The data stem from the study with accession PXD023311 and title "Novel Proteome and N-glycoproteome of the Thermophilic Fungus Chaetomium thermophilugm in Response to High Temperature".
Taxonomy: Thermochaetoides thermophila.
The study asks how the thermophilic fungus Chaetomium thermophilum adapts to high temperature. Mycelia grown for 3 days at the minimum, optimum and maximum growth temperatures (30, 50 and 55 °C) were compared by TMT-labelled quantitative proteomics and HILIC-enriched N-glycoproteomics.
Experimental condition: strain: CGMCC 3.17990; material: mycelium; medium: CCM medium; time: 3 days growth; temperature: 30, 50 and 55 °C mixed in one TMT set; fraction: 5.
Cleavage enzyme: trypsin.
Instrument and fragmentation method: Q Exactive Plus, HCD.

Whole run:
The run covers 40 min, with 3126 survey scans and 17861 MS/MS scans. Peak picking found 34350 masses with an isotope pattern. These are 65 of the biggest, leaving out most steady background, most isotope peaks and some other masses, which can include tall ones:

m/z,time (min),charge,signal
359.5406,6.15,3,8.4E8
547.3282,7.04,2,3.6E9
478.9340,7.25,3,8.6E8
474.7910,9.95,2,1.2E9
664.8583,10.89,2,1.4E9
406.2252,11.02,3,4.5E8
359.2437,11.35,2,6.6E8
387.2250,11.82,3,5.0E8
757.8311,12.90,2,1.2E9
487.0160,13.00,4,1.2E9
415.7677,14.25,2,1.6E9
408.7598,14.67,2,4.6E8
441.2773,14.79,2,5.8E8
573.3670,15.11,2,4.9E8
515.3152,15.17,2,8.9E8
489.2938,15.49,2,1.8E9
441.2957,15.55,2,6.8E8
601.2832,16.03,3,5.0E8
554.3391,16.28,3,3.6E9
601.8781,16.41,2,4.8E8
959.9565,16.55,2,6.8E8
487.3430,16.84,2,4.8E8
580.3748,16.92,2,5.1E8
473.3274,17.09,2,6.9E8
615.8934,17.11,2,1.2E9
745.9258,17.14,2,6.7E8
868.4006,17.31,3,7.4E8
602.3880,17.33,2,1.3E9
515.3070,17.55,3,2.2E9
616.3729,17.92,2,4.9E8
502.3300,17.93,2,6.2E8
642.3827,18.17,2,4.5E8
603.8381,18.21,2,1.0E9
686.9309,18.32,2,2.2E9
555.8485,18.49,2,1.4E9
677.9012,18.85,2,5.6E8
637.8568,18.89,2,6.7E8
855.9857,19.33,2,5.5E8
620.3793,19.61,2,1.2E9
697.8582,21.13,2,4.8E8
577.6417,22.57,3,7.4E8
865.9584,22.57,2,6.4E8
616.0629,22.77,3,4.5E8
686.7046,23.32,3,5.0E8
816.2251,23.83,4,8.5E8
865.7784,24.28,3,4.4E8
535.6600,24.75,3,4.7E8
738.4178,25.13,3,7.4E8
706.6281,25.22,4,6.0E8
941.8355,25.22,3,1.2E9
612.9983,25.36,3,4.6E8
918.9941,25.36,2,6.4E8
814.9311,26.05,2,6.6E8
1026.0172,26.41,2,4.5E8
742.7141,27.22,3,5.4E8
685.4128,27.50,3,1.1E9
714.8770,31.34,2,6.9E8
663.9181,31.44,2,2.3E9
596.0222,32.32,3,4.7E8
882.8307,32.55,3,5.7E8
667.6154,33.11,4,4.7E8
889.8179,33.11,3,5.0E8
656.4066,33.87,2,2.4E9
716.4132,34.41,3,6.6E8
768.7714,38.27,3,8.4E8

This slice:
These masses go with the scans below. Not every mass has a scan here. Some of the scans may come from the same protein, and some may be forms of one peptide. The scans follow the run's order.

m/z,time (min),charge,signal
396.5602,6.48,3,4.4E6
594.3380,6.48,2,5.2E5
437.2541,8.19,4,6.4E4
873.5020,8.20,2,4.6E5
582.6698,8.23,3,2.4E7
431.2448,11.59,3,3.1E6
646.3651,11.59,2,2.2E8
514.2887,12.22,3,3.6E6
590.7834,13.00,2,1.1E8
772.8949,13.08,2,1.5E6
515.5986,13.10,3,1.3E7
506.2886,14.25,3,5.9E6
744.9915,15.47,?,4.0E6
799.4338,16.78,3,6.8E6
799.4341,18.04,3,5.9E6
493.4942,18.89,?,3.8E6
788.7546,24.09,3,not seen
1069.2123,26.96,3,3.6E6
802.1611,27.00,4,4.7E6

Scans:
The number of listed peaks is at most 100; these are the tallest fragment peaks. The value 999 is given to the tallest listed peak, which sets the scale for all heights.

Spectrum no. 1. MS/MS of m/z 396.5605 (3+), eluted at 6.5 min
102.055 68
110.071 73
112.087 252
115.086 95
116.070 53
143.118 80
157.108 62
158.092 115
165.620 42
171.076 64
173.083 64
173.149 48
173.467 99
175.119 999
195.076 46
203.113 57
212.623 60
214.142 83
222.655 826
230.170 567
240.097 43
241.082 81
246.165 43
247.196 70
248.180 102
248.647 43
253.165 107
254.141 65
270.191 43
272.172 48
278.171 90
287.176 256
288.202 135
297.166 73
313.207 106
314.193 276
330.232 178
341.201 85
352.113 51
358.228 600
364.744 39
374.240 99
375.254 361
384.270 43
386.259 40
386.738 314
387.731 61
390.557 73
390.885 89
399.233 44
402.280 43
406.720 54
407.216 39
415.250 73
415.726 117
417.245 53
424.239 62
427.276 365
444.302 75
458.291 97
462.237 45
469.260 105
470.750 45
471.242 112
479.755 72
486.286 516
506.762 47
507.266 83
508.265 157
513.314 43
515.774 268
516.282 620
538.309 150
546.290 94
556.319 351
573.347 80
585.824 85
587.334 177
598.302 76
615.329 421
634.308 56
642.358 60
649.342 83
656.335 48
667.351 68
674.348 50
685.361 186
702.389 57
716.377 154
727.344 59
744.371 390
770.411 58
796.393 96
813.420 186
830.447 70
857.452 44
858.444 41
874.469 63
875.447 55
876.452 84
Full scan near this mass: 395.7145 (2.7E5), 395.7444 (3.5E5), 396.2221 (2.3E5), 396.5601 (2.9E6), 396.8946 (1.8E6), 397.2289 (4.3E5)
Peak identities: y1 = 175.119 | y3 = 444.302 | y3(2+) = 222.655 | y4 = 573.347 | y4(2+) = 287.176 | y5 = 702.389 | y6 = 830.447 | y6(2+) = 415.726 | b1 = 358.228 | b2 = 486.286 | b3 = 615.329 | b4 = 744.371 | b5 = 857.452 | y1-H2O = 157.108 | y1-NH3 = 158.092 | y2-H2O = 313.207 | y2-NH3 = 314.193 | y3-NH3 = 427.276 | y3-NH3(2+) = 214.142 | y4-NH3 = 556.319 | y4-H2O(2+) = 278.171 | y5-NH3 = 685.361 | y6-NH3 = 813.420 | y6-H2O(2+) = 406.720 | y6-NH3(2+) = 407.216 | b2-NH3 = 469.260 | b3-NH3 = 598.302 | b4-NH3 = 727.344 | a1 = 330.232 | a2 = 458.291 | a3 = 587.334 | a4 = 716.377 | precursor-H2O(3+) = 390.557 | precursor-NH3(3+) = 390.885 | internal LR = 270.191 | internal ELR = 399.233 | immonium E = 102.055 | immonium R-NH3 = 112.087 | intact tag = 230.170
Candidates, best first:
#1 (+229.16)-QQEELRR: confident, 99%
Protein: Eukaryotic translation initiation factor 5B (CTHT_0029840, G0S8G9, Chaetomium thermophilum)

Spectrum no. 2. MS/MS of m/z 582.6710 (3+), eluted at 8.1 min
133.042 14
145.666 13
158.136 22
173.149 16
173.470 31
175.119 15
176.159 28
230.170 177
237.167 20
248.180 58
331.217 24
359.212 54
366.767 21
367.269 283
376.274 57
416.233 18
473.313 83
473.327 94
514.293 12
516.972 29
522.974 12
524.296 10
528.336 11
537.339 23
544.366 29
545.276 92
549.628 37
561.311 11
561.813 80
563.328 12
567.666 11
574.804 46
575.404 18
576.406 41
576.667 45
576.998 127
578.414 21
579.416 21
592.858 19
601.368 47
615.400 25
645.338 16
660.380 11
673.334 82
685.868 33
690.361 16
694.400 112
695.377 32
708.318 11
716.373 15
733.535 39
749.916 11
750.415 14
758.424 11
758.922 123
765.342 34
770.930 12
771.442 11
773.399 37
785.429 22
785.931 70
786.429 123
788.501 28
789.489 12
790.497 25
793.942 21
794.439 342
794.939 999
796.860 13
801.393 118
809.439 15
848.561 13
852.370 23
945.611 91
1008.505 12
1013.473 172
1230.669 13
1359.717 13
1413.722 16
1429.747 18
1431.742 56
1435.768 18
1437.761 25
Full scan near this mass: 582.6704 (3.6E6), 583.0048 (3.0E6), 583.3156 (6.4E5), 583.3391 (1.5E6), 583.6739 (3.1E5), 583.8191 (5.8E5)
Peak identities: y1 = 376.274 | y2 = 733.535 | y2(2+) = 367.269 | y3 = 848.561 | y4 = 945.611 | y4(2+) = 473.313 | y5(2+) = 537.339 | y6(2+) = 601.368 | y8(2+) = 694.400 | b1 = 359.212 | b2 = 416.233 | b3 = 545.276 | b4 = 673.334 | b5 = 801.393 | b7 = 1013.473 | b8(2+) = 685.868 | y5-H2O(2+) = 528.336 | y6-NH3(2+) = 592.858 | a1 = 331.217 | a4 = 645.338 | a5 = 773.399 | precursor-H2O(3+) = 576.667 | precursor-NH3(3+) = 576.998 | intact tag = 230.170
Candidates, best first:
#1 (+229.16)-EGEQQPDK(+229.16)K(+229.16): confident, 99%
Protein: alpha-glucosidase (CTHT_0064960, G0SG42, Chaetomium thermophilum)

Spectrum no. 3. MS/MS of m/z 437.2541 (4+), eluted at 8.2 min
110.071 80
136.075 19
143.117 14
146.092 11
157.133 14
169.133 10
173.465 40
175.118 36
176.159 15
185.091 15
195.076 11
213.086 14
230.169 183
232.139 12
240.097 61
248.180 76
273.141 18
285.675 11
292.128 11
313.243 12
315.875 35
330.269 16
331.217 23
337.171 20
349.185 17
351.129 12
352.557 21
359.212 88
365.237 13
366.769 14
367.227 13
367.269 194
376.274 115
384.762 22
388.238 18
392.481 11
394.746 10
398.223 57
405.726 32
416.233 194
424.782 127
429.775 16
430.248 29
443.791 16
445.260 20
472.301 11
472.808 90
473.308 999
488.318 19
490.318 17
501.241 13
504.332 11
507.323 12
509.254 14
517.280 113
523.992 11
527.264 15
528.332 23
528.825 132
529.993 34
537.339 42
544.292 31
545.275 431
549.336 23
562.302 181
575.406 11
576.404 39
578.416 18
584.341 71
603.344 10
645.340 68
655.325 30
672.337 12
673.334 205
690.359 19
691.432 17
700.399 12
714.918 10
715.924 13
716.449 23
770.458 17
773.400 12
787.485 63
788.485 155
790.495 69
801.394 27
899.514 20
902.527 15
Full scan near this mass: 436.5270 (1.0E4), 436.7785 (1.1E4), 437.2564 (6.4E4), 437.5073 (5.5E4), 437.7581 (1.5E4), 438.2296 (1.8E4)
Same neutral mass as scan 2, at another charge and at about the same time. Shared peaks include scan 2's b2, b3, b4, b5, y1, y2(2+), y4(2+) and y5(2+).
Peak identities: y1 = 376.274 | y2(2+) = 367.269 | y3(2+) = 424.782 | y4(2+) = 473.308 | y4(3+) = 315.875 | y5(2+) = 537.339 | b1 = 359.212 | b2 = 416.233 | b3 = 545.275 | b4 = 673.334 | b5 = 801.394 | y5-H2O(2+) = 528.332 | y5-NH3(2+) = 528.825 | b2-H2O = 398.223 | b3-H2O = 527.264 | b4-H2O = 655.325 | a1 = 331.217 | a2 = 388.238 | a3 = 517.280 | a4 = 645.340 | a5 = 773.400 | internal PD-CO = 185.091 | internal PD = 213.086 | intact tag = 230.169
Candidates, best first:
#1 (+229.16)-EGEQQPDK(+229.16)K(+229.16): confident, 99%
Protein: alpha-glucosidase (CTHT_0064960, G0SG42, Chaetomium thermophilum)

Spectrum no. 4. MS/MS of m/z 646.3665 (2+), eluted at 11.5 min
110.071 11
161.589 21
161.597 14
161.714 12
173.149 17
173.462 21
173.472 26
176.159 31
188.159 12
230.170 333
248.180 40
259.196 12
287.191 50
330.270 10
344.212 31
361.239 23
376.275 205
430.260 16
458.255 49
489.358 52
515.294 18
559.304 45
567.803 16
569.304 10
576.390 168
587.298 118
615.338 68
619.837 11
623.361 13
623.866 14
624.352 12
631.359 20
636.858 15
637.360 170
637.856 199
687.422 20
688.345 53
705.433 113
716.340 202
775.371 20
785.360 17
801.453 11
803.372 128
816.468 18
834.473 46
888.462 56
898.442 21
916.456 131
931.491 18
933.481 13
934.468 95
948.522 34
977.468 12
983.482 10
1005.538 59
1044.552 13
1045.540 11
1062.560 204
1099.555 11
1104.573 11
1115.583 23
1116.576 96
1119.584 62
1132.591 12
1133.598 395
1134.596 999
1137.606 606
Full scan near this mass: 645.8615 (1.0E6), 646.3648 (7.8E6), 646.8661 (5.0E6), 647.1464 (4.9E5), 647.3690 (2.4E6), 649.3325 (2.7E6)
Peak identities: y1 = 376.275 | y2 = 489.358 | y3 = 576.390 | y4 = 705.433 | y5 = 834.473 | y6 = 948.522 | y7 = 1005.538 | b1 = 287.191 | b2 = 344.212 | b3 = 458.255 | b4 = 587.298 | b5 = 716.340 | b6 = 803.372 | b7 = 916.456 | y4-H2O = 687.422 | y5-H2O = 816.468 | y6-NH3 = 931.491 | b6-H2O = 785.360 | b7-H2O = 898.442 | a1 = 259.196 | a3 = 430.260 | a4 = 559.304 | a5 = 688.345 | a6 = 775.371 | a7 = 888.462 | precursor-H2O(2+) = 637.360 | precursor-NH3(2+) = 637.856 | intact tag = 230.170
Candidates, best first:
#1 (+229.16)-GGNEESLK(+229.16): confident, 99%
Protein: Superoxide dismutase [Cu-Zn] (CTHT_0013440, G0S1F8, Chaetomium thermophilum)

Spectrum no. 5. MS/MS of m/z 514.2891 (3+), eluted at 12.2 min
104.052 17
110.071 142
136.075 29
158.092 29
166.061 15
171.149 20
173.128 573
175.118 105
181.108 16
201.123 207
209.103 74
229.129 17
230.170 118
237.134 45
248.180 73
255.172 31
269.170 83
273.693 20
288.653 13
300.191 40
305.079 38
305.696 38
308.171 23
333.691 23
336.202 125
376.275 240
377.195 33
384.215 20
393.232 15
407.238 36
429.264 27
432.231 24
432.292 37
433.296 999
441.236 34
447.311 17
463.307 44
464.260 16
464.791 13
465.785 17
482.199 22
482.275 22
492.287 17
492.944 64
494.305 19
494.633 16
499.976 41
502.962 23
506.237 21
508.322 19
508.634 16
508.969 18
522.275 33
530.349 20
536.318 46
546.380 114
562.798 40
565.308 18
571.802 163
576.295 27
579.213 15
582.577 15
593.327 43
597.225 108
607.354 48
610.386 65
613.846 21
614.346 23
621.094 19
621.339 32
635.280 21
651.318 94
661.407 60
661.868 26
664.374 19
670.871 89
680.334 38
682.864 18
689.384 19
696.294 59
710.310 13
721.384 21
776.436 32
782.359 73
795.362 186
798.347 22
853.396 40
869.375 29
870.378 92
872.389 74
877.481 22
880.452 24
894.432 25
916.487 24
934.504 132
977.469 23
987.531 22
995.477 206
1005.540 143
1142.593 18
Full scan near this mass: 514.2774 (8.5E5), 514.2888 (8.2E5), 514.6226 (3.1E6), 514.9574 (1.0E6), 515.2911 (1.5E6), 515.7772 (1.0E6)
Peak identities: y1 = 376.275 | y2 = 433.296 | y3 = 546.380 | y3(2+) = 273.693 | y4 = 661.407 | y5 = 776.436 | y6 = 877.481 | y7 = 934.504 | y8 = 1005.540 | y9 = 1142.593 | y9(2+) = 571.802 | y10(2+) = 621.339 | y11(2+) = 670.871 | b2 = 201.123 | b3 = 300.191 | b5 = 536.318 | b6 = 607.354 | b7 = 664.374 | b9 = 880.452 | b10 = 995.477 | y7-H2O = 916.487 | y8-H2O = 987.531 | y9-H2O(2+) = 562.798 | y11-H2O(2+) = 661.868 | b10-H2O = 977.469 | a2 = 173.128 | a5 = 508.322 | internal HA-CO = 181.108 | internal HA = 209.103 | internal VH = 237.134 | internal VHA = 308.171 | internal VVH = 336.202 | internal VVHA = 407.238 | immonium H = 110.071 | intact tag = 230.170
Candidates, best first:
#1 TVVVHAGTDDLGK(+229.16): confident, 99%
Protein: Superoxide dismutase [Cu-Zn] (CTHT_0013440, G0S1F8, Chaetomium thermophilum)

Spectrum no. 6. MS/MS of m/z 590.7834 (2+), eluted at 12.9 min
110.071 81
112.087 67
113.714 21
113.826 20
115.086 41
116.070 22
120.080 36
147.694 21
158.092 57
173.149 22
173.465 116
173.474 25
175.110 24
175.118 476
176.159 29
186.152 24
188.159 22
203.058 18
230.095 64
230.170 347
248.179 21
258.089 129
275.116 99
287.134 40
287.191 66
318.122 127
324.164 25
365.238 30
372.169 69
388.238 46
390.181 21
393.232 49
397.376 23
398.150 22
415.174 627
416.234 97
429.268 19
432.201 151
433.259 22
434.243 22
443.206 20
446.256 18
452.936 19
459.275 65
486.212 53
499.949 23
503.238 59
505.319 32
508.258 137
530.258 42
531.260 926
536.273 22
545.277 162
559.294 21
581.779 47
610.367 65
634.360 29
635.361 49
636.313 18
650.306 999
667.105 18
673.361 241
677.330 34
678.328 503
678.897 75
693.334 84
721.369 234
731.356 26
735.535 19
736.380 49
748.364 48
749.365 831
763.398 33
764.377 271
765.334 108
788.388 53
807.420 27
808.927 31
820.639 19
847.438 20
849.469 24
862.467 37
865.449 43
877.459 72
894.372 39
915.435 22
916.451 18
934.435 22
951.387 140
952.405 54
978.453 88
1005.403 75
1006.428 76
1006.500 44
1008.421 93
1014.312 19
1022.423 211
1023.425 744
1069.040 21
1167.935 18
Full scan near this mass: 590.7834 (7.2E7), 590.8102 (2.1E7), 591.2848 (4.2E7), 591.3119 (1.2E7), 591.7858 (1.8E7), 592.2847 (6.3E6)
Peak identities: y1 = 175.118 | y3 = 432.201 | y4 = 503.238 | y5 = 650.306 | y6 = 765.334 | y7 = 894.372 | b1 = 287.191 | b2 = 416.234 | b3 = 531.260 | b4 = 678.328 | b5 = 749.365 | y1-NH3 = 158.092 | y2-NH3 = 318.122 | y3-NH3 = 415.174 | y4-NH3 = 486.212 | b5-H2O = 731.356 | a2 = 388.238 | a5 = 721.369 | precursor-H2O(2+) = 581.779 | internal PC(+57.02)-CO = 230.095 | internal PC(+57.02) = 258.089 | immonium R-NH3 = 112.087 | immonium F = 120.080 | intact tag = 230.170
Candidates, best first:
#1 (+229.16)-GEDFAPC(+57.02)R: confident, 99%
Protein: Cytochrome c oxidase subunit (CTHT_0002630, G0RZE0, Chaetomium thermophilum)
Looks chimeric with: (+229.16)-YDGAGAIER [z=2] - b2 = 508.258 | b4 = 636.313 | y7 = 673.361 | b5 = 693.334 | b6 = 764.377 | y8 = 788.388 | b7 = 877.459 | b8 = 1006.500

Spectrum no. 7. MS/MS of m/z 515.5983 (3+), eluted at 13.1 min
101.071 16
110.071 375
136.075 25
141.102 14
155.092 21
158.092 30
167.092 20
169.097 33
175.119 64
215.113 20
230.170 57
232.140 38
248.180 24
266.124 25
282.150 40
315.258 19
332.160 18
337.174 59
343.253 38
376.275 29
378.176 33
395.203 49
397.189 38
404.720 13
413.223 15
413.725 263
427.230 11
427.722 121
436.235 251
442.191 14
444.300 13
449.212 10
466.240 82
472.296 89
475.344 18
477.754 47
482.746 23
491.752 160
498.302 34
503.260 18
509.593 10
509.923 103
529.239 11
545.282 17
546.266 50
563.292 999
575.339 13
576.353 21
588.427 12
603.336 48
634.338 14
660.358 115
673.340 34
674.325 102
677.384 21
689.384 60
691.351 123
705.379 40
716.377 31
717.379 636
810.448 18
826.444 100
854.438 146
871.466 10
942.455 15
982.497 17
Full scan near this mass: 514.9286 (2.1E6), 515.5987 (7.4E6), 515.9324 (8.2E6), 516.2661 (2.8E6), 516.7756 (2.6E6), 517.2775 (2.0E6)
Peak identities: y1 = 175.119 | y2 = 232.140 | y3 = 395.203 | y4 = 466.240 | y5 = 563.292 | y5(2+) = 282.150 | y6 = 691.351 | y9 = 942.455 | b1 = 343.253 | b2 = 472.296 | b3 = 603.336 | b4 = 660.358 | b5 = 717.379 | b6 = 854.438 | b6(2+) = 427.722 | b7 = 982.497 | b7(2+) = 491.752 | y1-NH3 = 158.092 | y2-NH3 = 215.113 | y3-NH3 = 378.176 | y4-NH3 = 449.212 | y5-NH3 = 546.266 | y6-NH3 = 674.325 | b7-H2O(2+) = 482.746 | a1 = 315.258 | a2 = 444.300 | a3 = 575.339 | a5 = 689.384 | a6 = 826.444 | precursor-H2O(3+) = 509.593 | precursor-NH3(3+) = 509.923 | internal PA-CO = 141.102 | internal PA = 169.097 | internal HQ = 266.124 | internal PAY = 332.160 | immonium Q = 101.071 | immonium H = 110.071 | immonium Y = 136.075 | intact tag = 230.170
Candidates, best first:
#1 (+229.16)-IEMGGHQPAYGR: confident, 99%
Protein: Eukaryotic translation initiation factor 5B (CTHT_0029840, G0S8G9, Chaetomium thermophilum)

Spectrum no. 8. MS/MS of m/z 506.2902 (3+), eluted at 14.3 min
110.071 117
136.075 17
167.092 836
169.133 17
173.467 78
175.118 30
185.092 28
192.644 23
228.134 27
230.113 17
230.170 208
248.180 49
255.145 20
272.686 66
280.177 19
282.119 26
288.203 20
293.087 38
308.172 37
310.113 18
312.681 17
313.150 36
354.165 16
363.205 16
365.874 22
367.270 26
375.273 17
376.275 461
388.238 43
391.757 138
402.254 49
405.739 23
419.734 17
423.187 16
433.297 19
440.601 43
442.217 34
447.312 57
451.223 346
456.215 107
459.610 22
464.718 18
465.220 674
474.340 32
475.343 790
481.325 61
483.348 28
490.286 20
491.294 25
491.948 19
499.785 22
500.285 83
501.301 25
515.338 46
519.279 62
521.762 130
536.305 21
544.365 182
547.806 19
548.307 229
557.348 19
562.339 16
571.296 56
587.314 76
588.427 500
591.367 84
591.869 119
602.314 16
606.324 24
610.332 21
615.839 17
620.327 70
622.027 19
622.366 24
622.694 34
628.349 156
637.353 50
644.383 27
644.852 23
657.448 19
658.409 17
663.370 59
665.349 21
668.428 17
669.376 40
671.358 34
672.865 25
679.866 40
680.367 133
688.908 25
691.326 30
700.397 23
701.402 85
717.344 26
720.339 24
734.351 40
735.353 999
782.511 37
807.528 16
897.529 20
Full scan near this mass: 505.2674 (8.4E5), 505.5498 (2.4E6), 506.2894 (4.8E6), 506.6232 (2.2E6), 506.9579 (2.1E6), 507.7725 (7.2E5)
Peak identities: y1 = 376.275 | y2 = 475.343 | y3 = 588.427 | y4 = 782.511 | y4(2+) = 391.757 | y5 = 897.529 | y8(2+) = 615.839 | b2 = 388.238 | b3 = 519.279 | b4 = 620.327 | b5 = 735.353 | b6(2+) = 465.220 | b7(2+) = 521.762 | b8(2+) = 571.296 | b4-H2O = 602.314 | b5-H2O = 717.344 | b6-H2O(2+) = 456.215 | precursor-H2O(3+) = 500.285 | internal H(+57.02)L-CO = 280.177 | internal DH(+57.02)-CO = 282.119 | internal H(+57.02)L = 308.172 | internal DH(+57.02) = 310.113 | immonium H = 110.071 | intact tag = 230.170
Candidates, best first:
#1 (+229.16)-GTMTDH(+57.02)LVK(+229.16): fairly confident, 90%
Protein: Superoxide dismutase [Cu-Zn] (CTHT_0013440, G0S1F8, Chaetomium thermophilum)

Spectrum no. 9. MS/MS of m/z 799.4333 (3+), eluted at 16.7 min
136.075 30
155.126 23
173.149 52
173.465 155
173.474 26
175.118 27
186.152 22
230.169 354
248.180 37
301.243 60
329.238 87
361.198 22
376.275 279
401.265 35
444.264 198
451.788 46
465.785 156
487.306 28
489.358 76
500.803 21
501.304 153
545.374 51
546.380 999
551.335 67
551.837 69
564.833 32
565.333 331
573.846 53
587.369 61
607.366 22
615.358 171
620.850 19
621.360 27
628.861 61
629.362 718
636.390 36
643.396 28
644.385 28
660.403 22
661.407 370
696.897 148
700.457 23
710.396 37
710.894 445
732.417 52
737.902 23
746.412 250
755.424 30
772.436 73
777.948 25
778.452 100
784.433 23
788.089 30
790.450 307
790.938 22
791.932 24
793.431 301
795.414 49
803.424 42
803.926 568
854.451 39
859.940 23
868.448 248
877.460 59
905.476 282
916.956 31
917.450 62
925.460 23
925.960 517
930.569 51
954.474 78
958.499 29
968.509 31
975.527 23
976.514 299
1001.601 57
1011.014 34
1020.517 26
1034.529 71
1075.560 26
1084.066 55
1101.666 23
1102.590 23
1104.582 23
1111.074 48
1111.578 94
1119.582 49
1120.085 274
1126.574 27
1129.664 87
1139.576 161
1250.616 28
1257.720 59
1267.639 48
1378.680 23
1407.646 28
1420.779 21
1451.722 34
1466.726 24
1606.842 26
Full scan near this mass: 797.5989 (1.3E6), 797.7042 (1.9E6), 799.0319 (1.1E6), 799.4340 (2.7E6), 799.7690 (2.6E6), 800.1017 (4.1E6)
Peak identities: y1 = 376.275 | y2 = 489.358 | y3 = 546.380 | y4 = 661.407 | y5 = 790.450 | y6 = 905.476 | y7 = 976.514 | y8 = 1139.576 | y9 = 1267.639 | y11 = 1466.726 | y14(2+) = 1034.529 | b1 = 329.238 | b2 = 444.264 | b3(2+) = 401.265 | b4 = 930.569 | b4(2+) = 465.785 | b5 = 1001.601 | b5(2+) = 501.304 | b6 = 1129.664 | b6(2+) = 565.333 | b7 = 1257.720 | b7(2+) = 629.362 | b8 = 1420.779 | b8(2+) = 710.894 | b9(2+) = 746.412 | b10 = 1606.842 | b10(2+) = 803.926 | b11(2+) = 868.448 | b12(2+) = 925.960 | b13(2+) = 954.474 | b14(2+) = 1011.014 | y4-H2O = 643.396 | y4-NH3 = 644.385 | y5-H2O = 772.436 | y7-H2O = 958.499 | y9-NH3 = 1250.616 | y13-NH3(2+) = 968.509 | b7-NH3(2+) = 620.850 | b9-NH3(2+) = 737.902 | b10-NH3(2+) = 795.414 | b11-NH3(2+) = 859.940 | b12-H2O(2+) = 916.956 | b12-NH3(2+) = 917.450 | a1 = 301.243 | a6 = 1101.666 | precursor-H2O(3+) = 793.431 | internal K(+229.16)E = 487.306 | immonium Y = 136.075 | intact tag = 230.169
Candidates, best first:
#1 (+229.16)-VDK(+229.16)EAQQYADEN(+0.98)GIK(+229.16): confident, 99%
Protein: Eukaryotic translation initiation factor 5B (CTHT_0029840, G0S8G9, Chaetomium thermophilum)

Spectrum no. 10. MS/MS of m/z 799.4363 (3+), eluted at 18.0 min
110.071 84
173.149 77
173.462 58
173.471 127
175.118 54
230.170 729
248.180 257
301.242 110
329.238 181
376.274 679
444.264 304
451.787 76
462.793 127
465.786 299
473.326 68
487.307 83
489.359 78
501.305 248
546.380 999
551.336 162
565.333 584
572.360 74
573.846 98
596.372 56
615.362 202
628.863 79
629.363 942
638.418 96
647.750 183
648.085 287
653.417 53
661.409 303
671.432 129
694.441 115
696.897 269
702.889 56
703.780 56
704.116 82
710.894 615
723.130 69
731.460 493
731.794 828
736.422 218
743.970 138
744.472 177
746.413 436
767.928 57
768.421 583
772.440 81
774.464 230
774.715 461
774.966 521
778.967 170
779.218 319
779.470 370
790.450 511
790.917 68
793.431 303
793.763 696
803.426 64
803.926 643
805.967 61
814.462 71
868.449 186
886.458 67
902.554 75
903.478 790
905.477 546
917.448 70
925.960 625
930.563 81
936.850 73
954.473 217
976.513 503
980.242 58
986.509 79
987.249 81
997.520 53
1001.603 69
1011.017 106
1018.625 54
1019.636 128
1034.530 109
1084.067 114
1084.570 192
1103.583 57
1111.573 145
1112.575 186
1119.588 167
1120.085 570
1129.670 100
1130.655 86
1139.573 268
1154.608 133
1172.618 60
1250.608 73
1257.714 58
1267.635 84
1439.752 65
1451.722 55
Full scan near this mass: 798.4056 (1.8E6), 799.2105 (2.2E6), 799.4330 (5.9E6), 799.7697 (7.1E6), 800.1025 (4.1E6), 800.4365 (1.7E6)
Same precursor as scan 9. The peaks in common include that scan's y3, y4, y5, y6, y7, y8, y9 and y14(2+).
Peak identities: y1 = 376.274 | y2 = 489.359 | y3 = 546.380 | y4 = 661.409 | y5 = 790.450 | y6 = 905.477 | y7 = 976.513 | y8 = 1139.573 | y9 = 1267.635 | y14(2+) = 1034.530 | b1 = 329.238 | b2 = 444.264 | b4 = 930.563 | b4(2+) = 465.786 | b5 = 1001.603 | b5(2+) = 501.305 | b6 = 1129.670 | b6(2+) = 565.333 | b7 = 1257.714 | b7(2+) = 629.363 | b8(2+) = 710.894 | b9(2+) = 746.413 | b10(2+) = 803.926 | b11(2+) = 868.449 | b12(2+) = 925.960 | b13(2+) = 954.473 | b14(2+) = 1011.017 | y5-H2O = 772.440 | y9-NH3 = 1250.608 | b12-NH3(2+) = 917.448 | a1 = 301.242 | precursor-H2O(3+) = 793.431 | precursor-NH3(3+) = 793.763 | internal K(+229.16)E = 487.307 | intact tag = 230.170
Candidates, best first:
#1 (+229.16)-VDK(+229.16)EAQQYADEN(+0.98)GIK(+229.16): confident, 99%
Protein: Eukaryotic translation initiation factor 5B (CTHT_0029840, G0S8G9, Chaetomium thermophilum)

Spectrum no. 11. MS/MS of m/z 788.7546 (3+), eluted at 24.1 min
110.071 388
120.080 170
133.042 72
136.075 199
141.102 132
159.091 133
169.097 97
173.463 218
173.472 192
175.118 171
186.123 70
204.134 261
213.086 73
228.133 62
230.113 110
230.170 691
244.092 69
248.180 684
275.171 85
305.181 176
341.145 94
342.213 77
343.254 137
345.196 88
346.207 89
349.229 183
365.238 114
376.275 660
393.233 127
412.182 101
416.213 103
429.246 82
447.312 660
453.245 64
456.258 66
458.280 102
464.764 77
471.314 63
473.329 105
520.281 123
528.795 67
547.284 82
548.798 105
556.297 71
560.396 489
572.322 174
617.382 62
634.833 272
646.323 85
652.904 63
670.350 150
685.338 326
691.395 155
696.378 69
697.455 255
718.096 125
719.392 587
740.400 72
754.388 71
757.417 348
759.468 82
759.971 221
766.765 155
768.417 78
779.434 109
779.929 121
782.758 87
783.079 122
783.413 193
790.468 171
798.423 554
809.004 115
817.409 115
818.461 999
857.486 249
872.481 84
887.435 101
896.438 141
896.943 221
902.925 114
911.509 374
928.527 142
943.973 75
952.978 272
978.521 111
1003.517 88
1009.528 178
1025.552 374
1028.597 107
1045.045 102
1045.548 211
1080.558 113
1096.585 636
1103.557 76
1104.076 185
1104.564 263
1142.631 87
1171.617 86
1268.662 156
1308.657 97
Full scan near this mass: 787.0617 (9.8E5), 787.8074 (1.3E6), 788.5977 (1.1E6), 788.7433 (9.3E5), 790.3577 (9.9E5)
Peak identities: y1 = 376.275 | y2 = 447.312 | y3 = 560.396 | y4 = 697.455 | y4(2+) = 349.229 | y5 = 857.486 | y5(2+) = 429.246 | y6 = 928.527 | y6(2+) = 464.764 | y7(2+) = 528.795 | y8 = 1171.617 | y9 = 1268.662 | y9(2+) = 634.833 | y10(2+) = 670.350 | b1 = 393.233 | b2 = 556.297 | b3 = 685.338 | b4 = 798.423 | b5 = 911.509 | b6 = 1025.552 | b7 = 1096.585 | b9 = 1308.657 | b13(2+) = 902.925 | y7-NH3(2+) = 520.281 | a1 = 365.238 | precursor-NH3(3+) = 783.079 | internal PDQ = 341.145 | internal APDQ = 412.182 | immonium H = 110.071 | immonium C(cam) = 133.042 | immonium Y = 136.075 | intact tag = 230.170 | precursor-NH3(3+) iso1 = 783.413
Candidates, best first:
#1 (+229.16)-YYEILNAPDQAC(+57.02)HLAK(+229.16): confident, 99%
Protein: Putative 14-3-3 protein (CTHT_0054410, G0SBQ5, Chaetomium thermophilum)

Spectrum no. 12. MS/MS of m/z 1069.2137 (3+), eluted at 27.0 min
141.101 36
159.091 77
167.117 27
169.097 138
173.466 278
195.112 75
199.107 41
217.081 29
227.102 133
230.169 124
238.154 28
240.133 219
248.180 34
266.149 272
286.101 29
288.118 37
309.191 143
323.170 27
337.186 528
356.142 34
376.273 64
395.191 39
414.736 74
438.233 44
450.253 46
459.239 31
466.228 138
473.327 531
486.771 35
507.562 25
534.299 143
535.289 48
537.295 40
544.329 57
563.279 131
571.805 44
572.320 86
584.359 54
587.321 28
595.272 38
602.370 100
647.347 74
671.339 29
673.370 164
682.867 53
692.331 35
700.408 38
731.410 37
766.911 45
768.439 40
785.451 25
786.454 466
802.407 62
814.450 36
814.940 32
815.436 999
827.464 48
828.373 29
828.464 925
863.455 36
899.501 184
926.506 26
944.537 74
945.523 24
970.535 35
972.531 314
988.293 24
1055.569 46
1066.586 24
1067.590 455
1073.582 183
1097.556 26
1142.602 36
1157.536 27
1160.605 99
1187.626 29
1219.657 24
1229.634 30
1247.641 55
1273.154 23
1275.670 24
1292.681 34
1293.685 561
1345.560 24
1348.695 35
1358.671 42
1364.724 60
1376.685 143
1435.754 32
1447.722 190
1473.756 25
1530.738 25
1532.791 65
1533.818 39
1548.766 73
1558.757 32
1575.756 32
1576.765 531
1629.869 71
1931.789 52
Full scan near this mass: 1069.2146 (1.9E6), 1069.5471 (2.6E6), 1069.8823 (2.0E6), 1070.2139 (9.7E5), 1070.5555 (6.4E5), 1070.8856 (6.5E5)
Peak identities: y1 = 376.273 | y2 = 473.327 | y3 = 602.370 | y4 = 731.410 | y5 = 828.464 | y5(2+) = 414.736 | y6 = 899.501 | y6(2+) = 450.253 | y7 = 970.535 | y8 = 1067.590 | y8(2+) = 534.299 | y10 = 1293.685 | y10(2+) = 647.347 | y11 = 1364.724 | y11(2+) = 682.867 | y12 = 1435.754 | y13(2+) = 766.911 | y14 = 1629.869 | y14(2+) = 815.436 | b2 = 459.239 | b3 = 572.320 | b4 = 673.370 | b5 = 786.454 | b6 = 972.531 | b7 = 1073.582 | b8 = 1160.605 | b9 = 1247.641 | b10 = 1376.685 | b11 = 1447.722 | b12 = 1576.765 | y3-H2O = 584.359 | y10-H2O = 1275.670 | b5-H2O = 768.439 | b7-H2O = 1055.569 | b8-H2O = 1142.602 | b9-H2O = 1229.634 | b10-H2O = 1358.671 | b12-H2O = 1558.757 | a3 = 544.329 | a6 = 944.537 | a10 = 1348.695 | a12 = 1548.766 | internal PA-CO = 141.101 | internal PP-CO = 167.117 | internal PA = 169.097 | internal PP = 195.112 | internal EP-CO = 199.107 | internal SE = 217.081 | internal EP = 227.102 | internal PAA = 240.133 | internal PPA = 266.149 | internal SEA = 288.118 | internal PPAA = 337.186 | internal PEE = 356.142 | internal AEPP = 395.191 | internal PAAPE = 466.228 | internal PPAAPE = 563.279 | internal PAAPEE = 595.272 | immonium W = 159.091 | intact tag = 230.169
Candidates, best first:
#1 (+229.16)-DNLTLWTSSEAEPPAAPEPAAPEEPK(+229.16): confident, 99%
Protein: Putative 14-3-3 protein (CTHT_0054410, G0SBQ5, Chaetomium thermophilum)

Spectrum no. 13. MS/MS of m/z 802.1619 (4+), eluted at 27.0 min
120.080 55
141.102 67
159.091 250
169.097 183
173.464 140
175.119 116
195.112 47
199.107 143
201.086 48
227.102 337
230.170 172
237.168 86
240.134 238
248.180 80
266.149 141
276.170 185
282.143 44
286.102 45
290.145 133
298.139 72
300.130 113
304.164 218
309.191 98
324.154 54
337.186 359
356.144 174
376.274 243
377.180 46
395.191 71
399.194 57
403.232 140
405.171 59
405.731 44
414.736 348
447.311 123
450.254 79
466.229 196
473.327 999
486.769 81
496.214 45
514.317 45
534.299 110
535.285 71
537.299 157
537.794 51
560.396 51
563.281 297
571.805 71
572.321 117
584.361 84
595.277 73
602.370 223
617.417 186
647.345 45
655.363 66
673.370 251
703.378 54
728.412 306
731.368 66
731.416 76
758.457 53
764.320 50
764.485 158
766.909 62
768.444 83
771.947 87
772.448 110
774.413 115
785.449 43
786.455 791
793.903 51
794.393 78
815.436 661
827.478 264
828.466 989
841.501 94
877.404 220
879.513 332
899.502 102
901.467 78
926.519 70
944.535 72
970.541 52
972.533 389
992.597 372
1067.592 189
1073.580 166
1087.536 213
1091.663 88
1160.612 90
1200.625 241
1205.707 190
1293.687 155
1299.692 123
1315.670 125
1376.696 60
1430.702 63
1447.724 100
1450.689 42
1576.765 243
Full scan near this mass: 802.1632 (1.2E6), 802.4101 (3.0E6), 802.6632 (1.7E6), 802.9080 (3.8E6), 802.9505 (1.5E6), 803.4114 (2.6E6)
Same neutral mass as scan 12, in a different charge state and at about the same time. The peaks in common include scan 12's y6(2+), y7, y8, y8(2+), y10, y10(2+), y13(2+) and y14(2+).
Peak identities: y1 = 376.274 | y2 = 473.327 | y2(2+) = 237.168 | y3 = 602.370 | y4 = 731.416 | y5 = 828.466 | y5(2+) = 414.736 | y6 = 899.502 | y6(2+) = 450.254 | y7 = 970.541 | y8 = 1067.592 | y8(2+) = 534.299 | y10 = 1293.687 | y10(2+) = 647.345 | y13(2+) = 766.909 | y14(2+) = 815.436 | b3 = 572.321 | b4 = 673.370 | b5 = 786.455 | b6 = 972.533 | b7 = 1073.580 | b8 = 1160.612 | b10 = 1376.696 | b11 = 1447.724 | b12 = 1576.765 | y3-H2O = 584.361 | y5-H2O(2+) = 405.731 | b4-H2O = 655.363 | b5-H2O = 768.444 | b11-NH3 = 1430.702 | a5 = 758.457 | a6 = 944.535 | internal PA-CO = 141.102 | internal PA = 169.097 | internal PP = 195.112 | internal EP-CO = 199.107 | internal EA = 201.086 | internal EP = 227.102 | internal PAA = 240.134 | internal PPA = 266.149 | internal AEP = 298.139 | internal EPP = 324.154 | internal PPAA = 337.186 | internal PEE = 356.144 | internal AEPP = 395.191 | internal PAAPE = 466.229 | internal PPAAPE = 563.281 | immonium W = 159.091 | intact tag = 230.170
Candidates, best first:
#1 (+229.16)-DNLTLWTSSEAEPPAAPEPAAPEEPK(+229.16): confident, 99%
Protein: Putative 14-3-3 protein (CTHT_0054410, G0SBQ5, Chaetomium thermophilum)
Looks chimeric with: (+229.16)-NGIVDLPFDDDR [z=2] - y1 = 175.119 | y2 = 290.145 | y3 = 405.171 | b3 = 514.317 | b5 = 728.412 | y6 = 764.320 | b6 = 841.501 | y7 = 877.404 | b10 = 1315.670

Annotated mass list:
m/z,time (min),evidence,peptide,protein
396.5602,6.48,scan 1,(+229.16)-QQEELRR,CTHT_0029840
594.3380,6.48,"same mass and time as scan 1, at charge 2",(+229.16)-QQEELRR,CTHT_0029840
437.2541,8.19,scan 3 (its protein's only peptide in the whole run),(+229.16)-EGEQQPDK(+229.16)K(+229.16),alpha-glucosidase (G0SG42) (rests on one peptide)
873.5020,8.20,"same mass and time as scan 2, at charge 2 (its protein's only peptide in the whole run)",(+229.16)-EGEQQPDK(+229.16)K(+229.16),alpha-glucosidase (G0SG42) (rests on one peptide)
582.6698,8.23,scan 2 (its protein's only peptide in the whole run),(+229.16)-EGEQQPDK(+229.16)K(+229.16),alpha-glucosidase (G0SG42) (rests on one peptide)
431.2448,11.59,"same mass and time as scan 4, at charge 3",(+229.16)-GGNEESLK(+229.16),Superoxide dismutase [Cu-Zn] (G0S1F8)
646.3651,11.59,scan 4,(+229.16)-GGNEESLK(+229.16),Superoxide dismutase [Cu-Zn] (G0S1F8)
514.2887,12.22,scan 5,TVVVHAGTDDLGK(+229.16),Superoxide dismutase [Cu-Zn] (G0S1F8)
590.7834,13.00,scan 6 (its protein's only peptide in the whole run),(+229.16)-GEDFAPC(+57.02)R,Cytochrome c oxidase subunit (G0RZE0) (rests on one peptide)
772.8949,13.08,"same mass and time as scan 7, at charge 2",(+229.16)-IEMGGHQPAYGR,CTHT_0029840
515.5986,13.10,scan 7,(+229.16)-IEMGGHQPAYGR,CTHT_0029840
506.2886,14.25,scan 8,(+229.16)-GTMTDH(+57.02)LVK(+229.16),Superoxide dismutase [Cu-Zn] (G0S1F8)
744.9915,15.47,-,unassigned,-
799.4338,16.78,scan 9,(+229.16)-VDK(+229.16)EAQQYADEN(+0.98)GIK(+229.16),CTHT_0029840
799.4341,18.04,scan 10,(+229.16)-VDK(+229.16)EAQQYADEN(+0.98)GIK(+229.16),CTHT_0029840
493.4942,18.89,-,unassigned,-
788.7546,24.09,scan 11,(+229.16)-YYEILNAPDQAC(+57.02)HLAK(+229.16),Putative 14-3-3 protein (G0SBQ5)
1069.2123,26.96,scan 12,(+229.16)-DNLTLWTSSEAEPPAAPEPAAPEEPK(+229.16),Putative 14-3-3 protein (G0SBQ5)
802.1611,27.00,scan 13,(+229.16)-DNLTLWTSSEAEPPAAPEPAAPEEPK(+229.16),Putative 14-3-3 protein (G0SBQ5)

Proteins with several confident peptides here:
- Scans 1, 7, 9 and 10: 3 peptides of Eukaryotic translation initiation factor 5B (CTHT_0029840, G0S8G9, Chaetomium thermophilum). These scans cover residues 221-227, 933-947 and 1059-1070 of its 1116 residues.
- Scans 4, 5 and 8: 3 peptides of Superoxide dismutase [Cu-Zn] (CTHT_0013440, G0S1F8, Chaetomium thermophilum). These scans cover residues 98-106 and 117-137 of its 154 residues.
- Scans 11, 12 and 13: 2 peptides of Putative 14-3-3 protein (CTHT_0054410, G0SBQ5, Chaetomium thermophilum). These scans cover residues 159-174 and 204-229 of its 240 residues.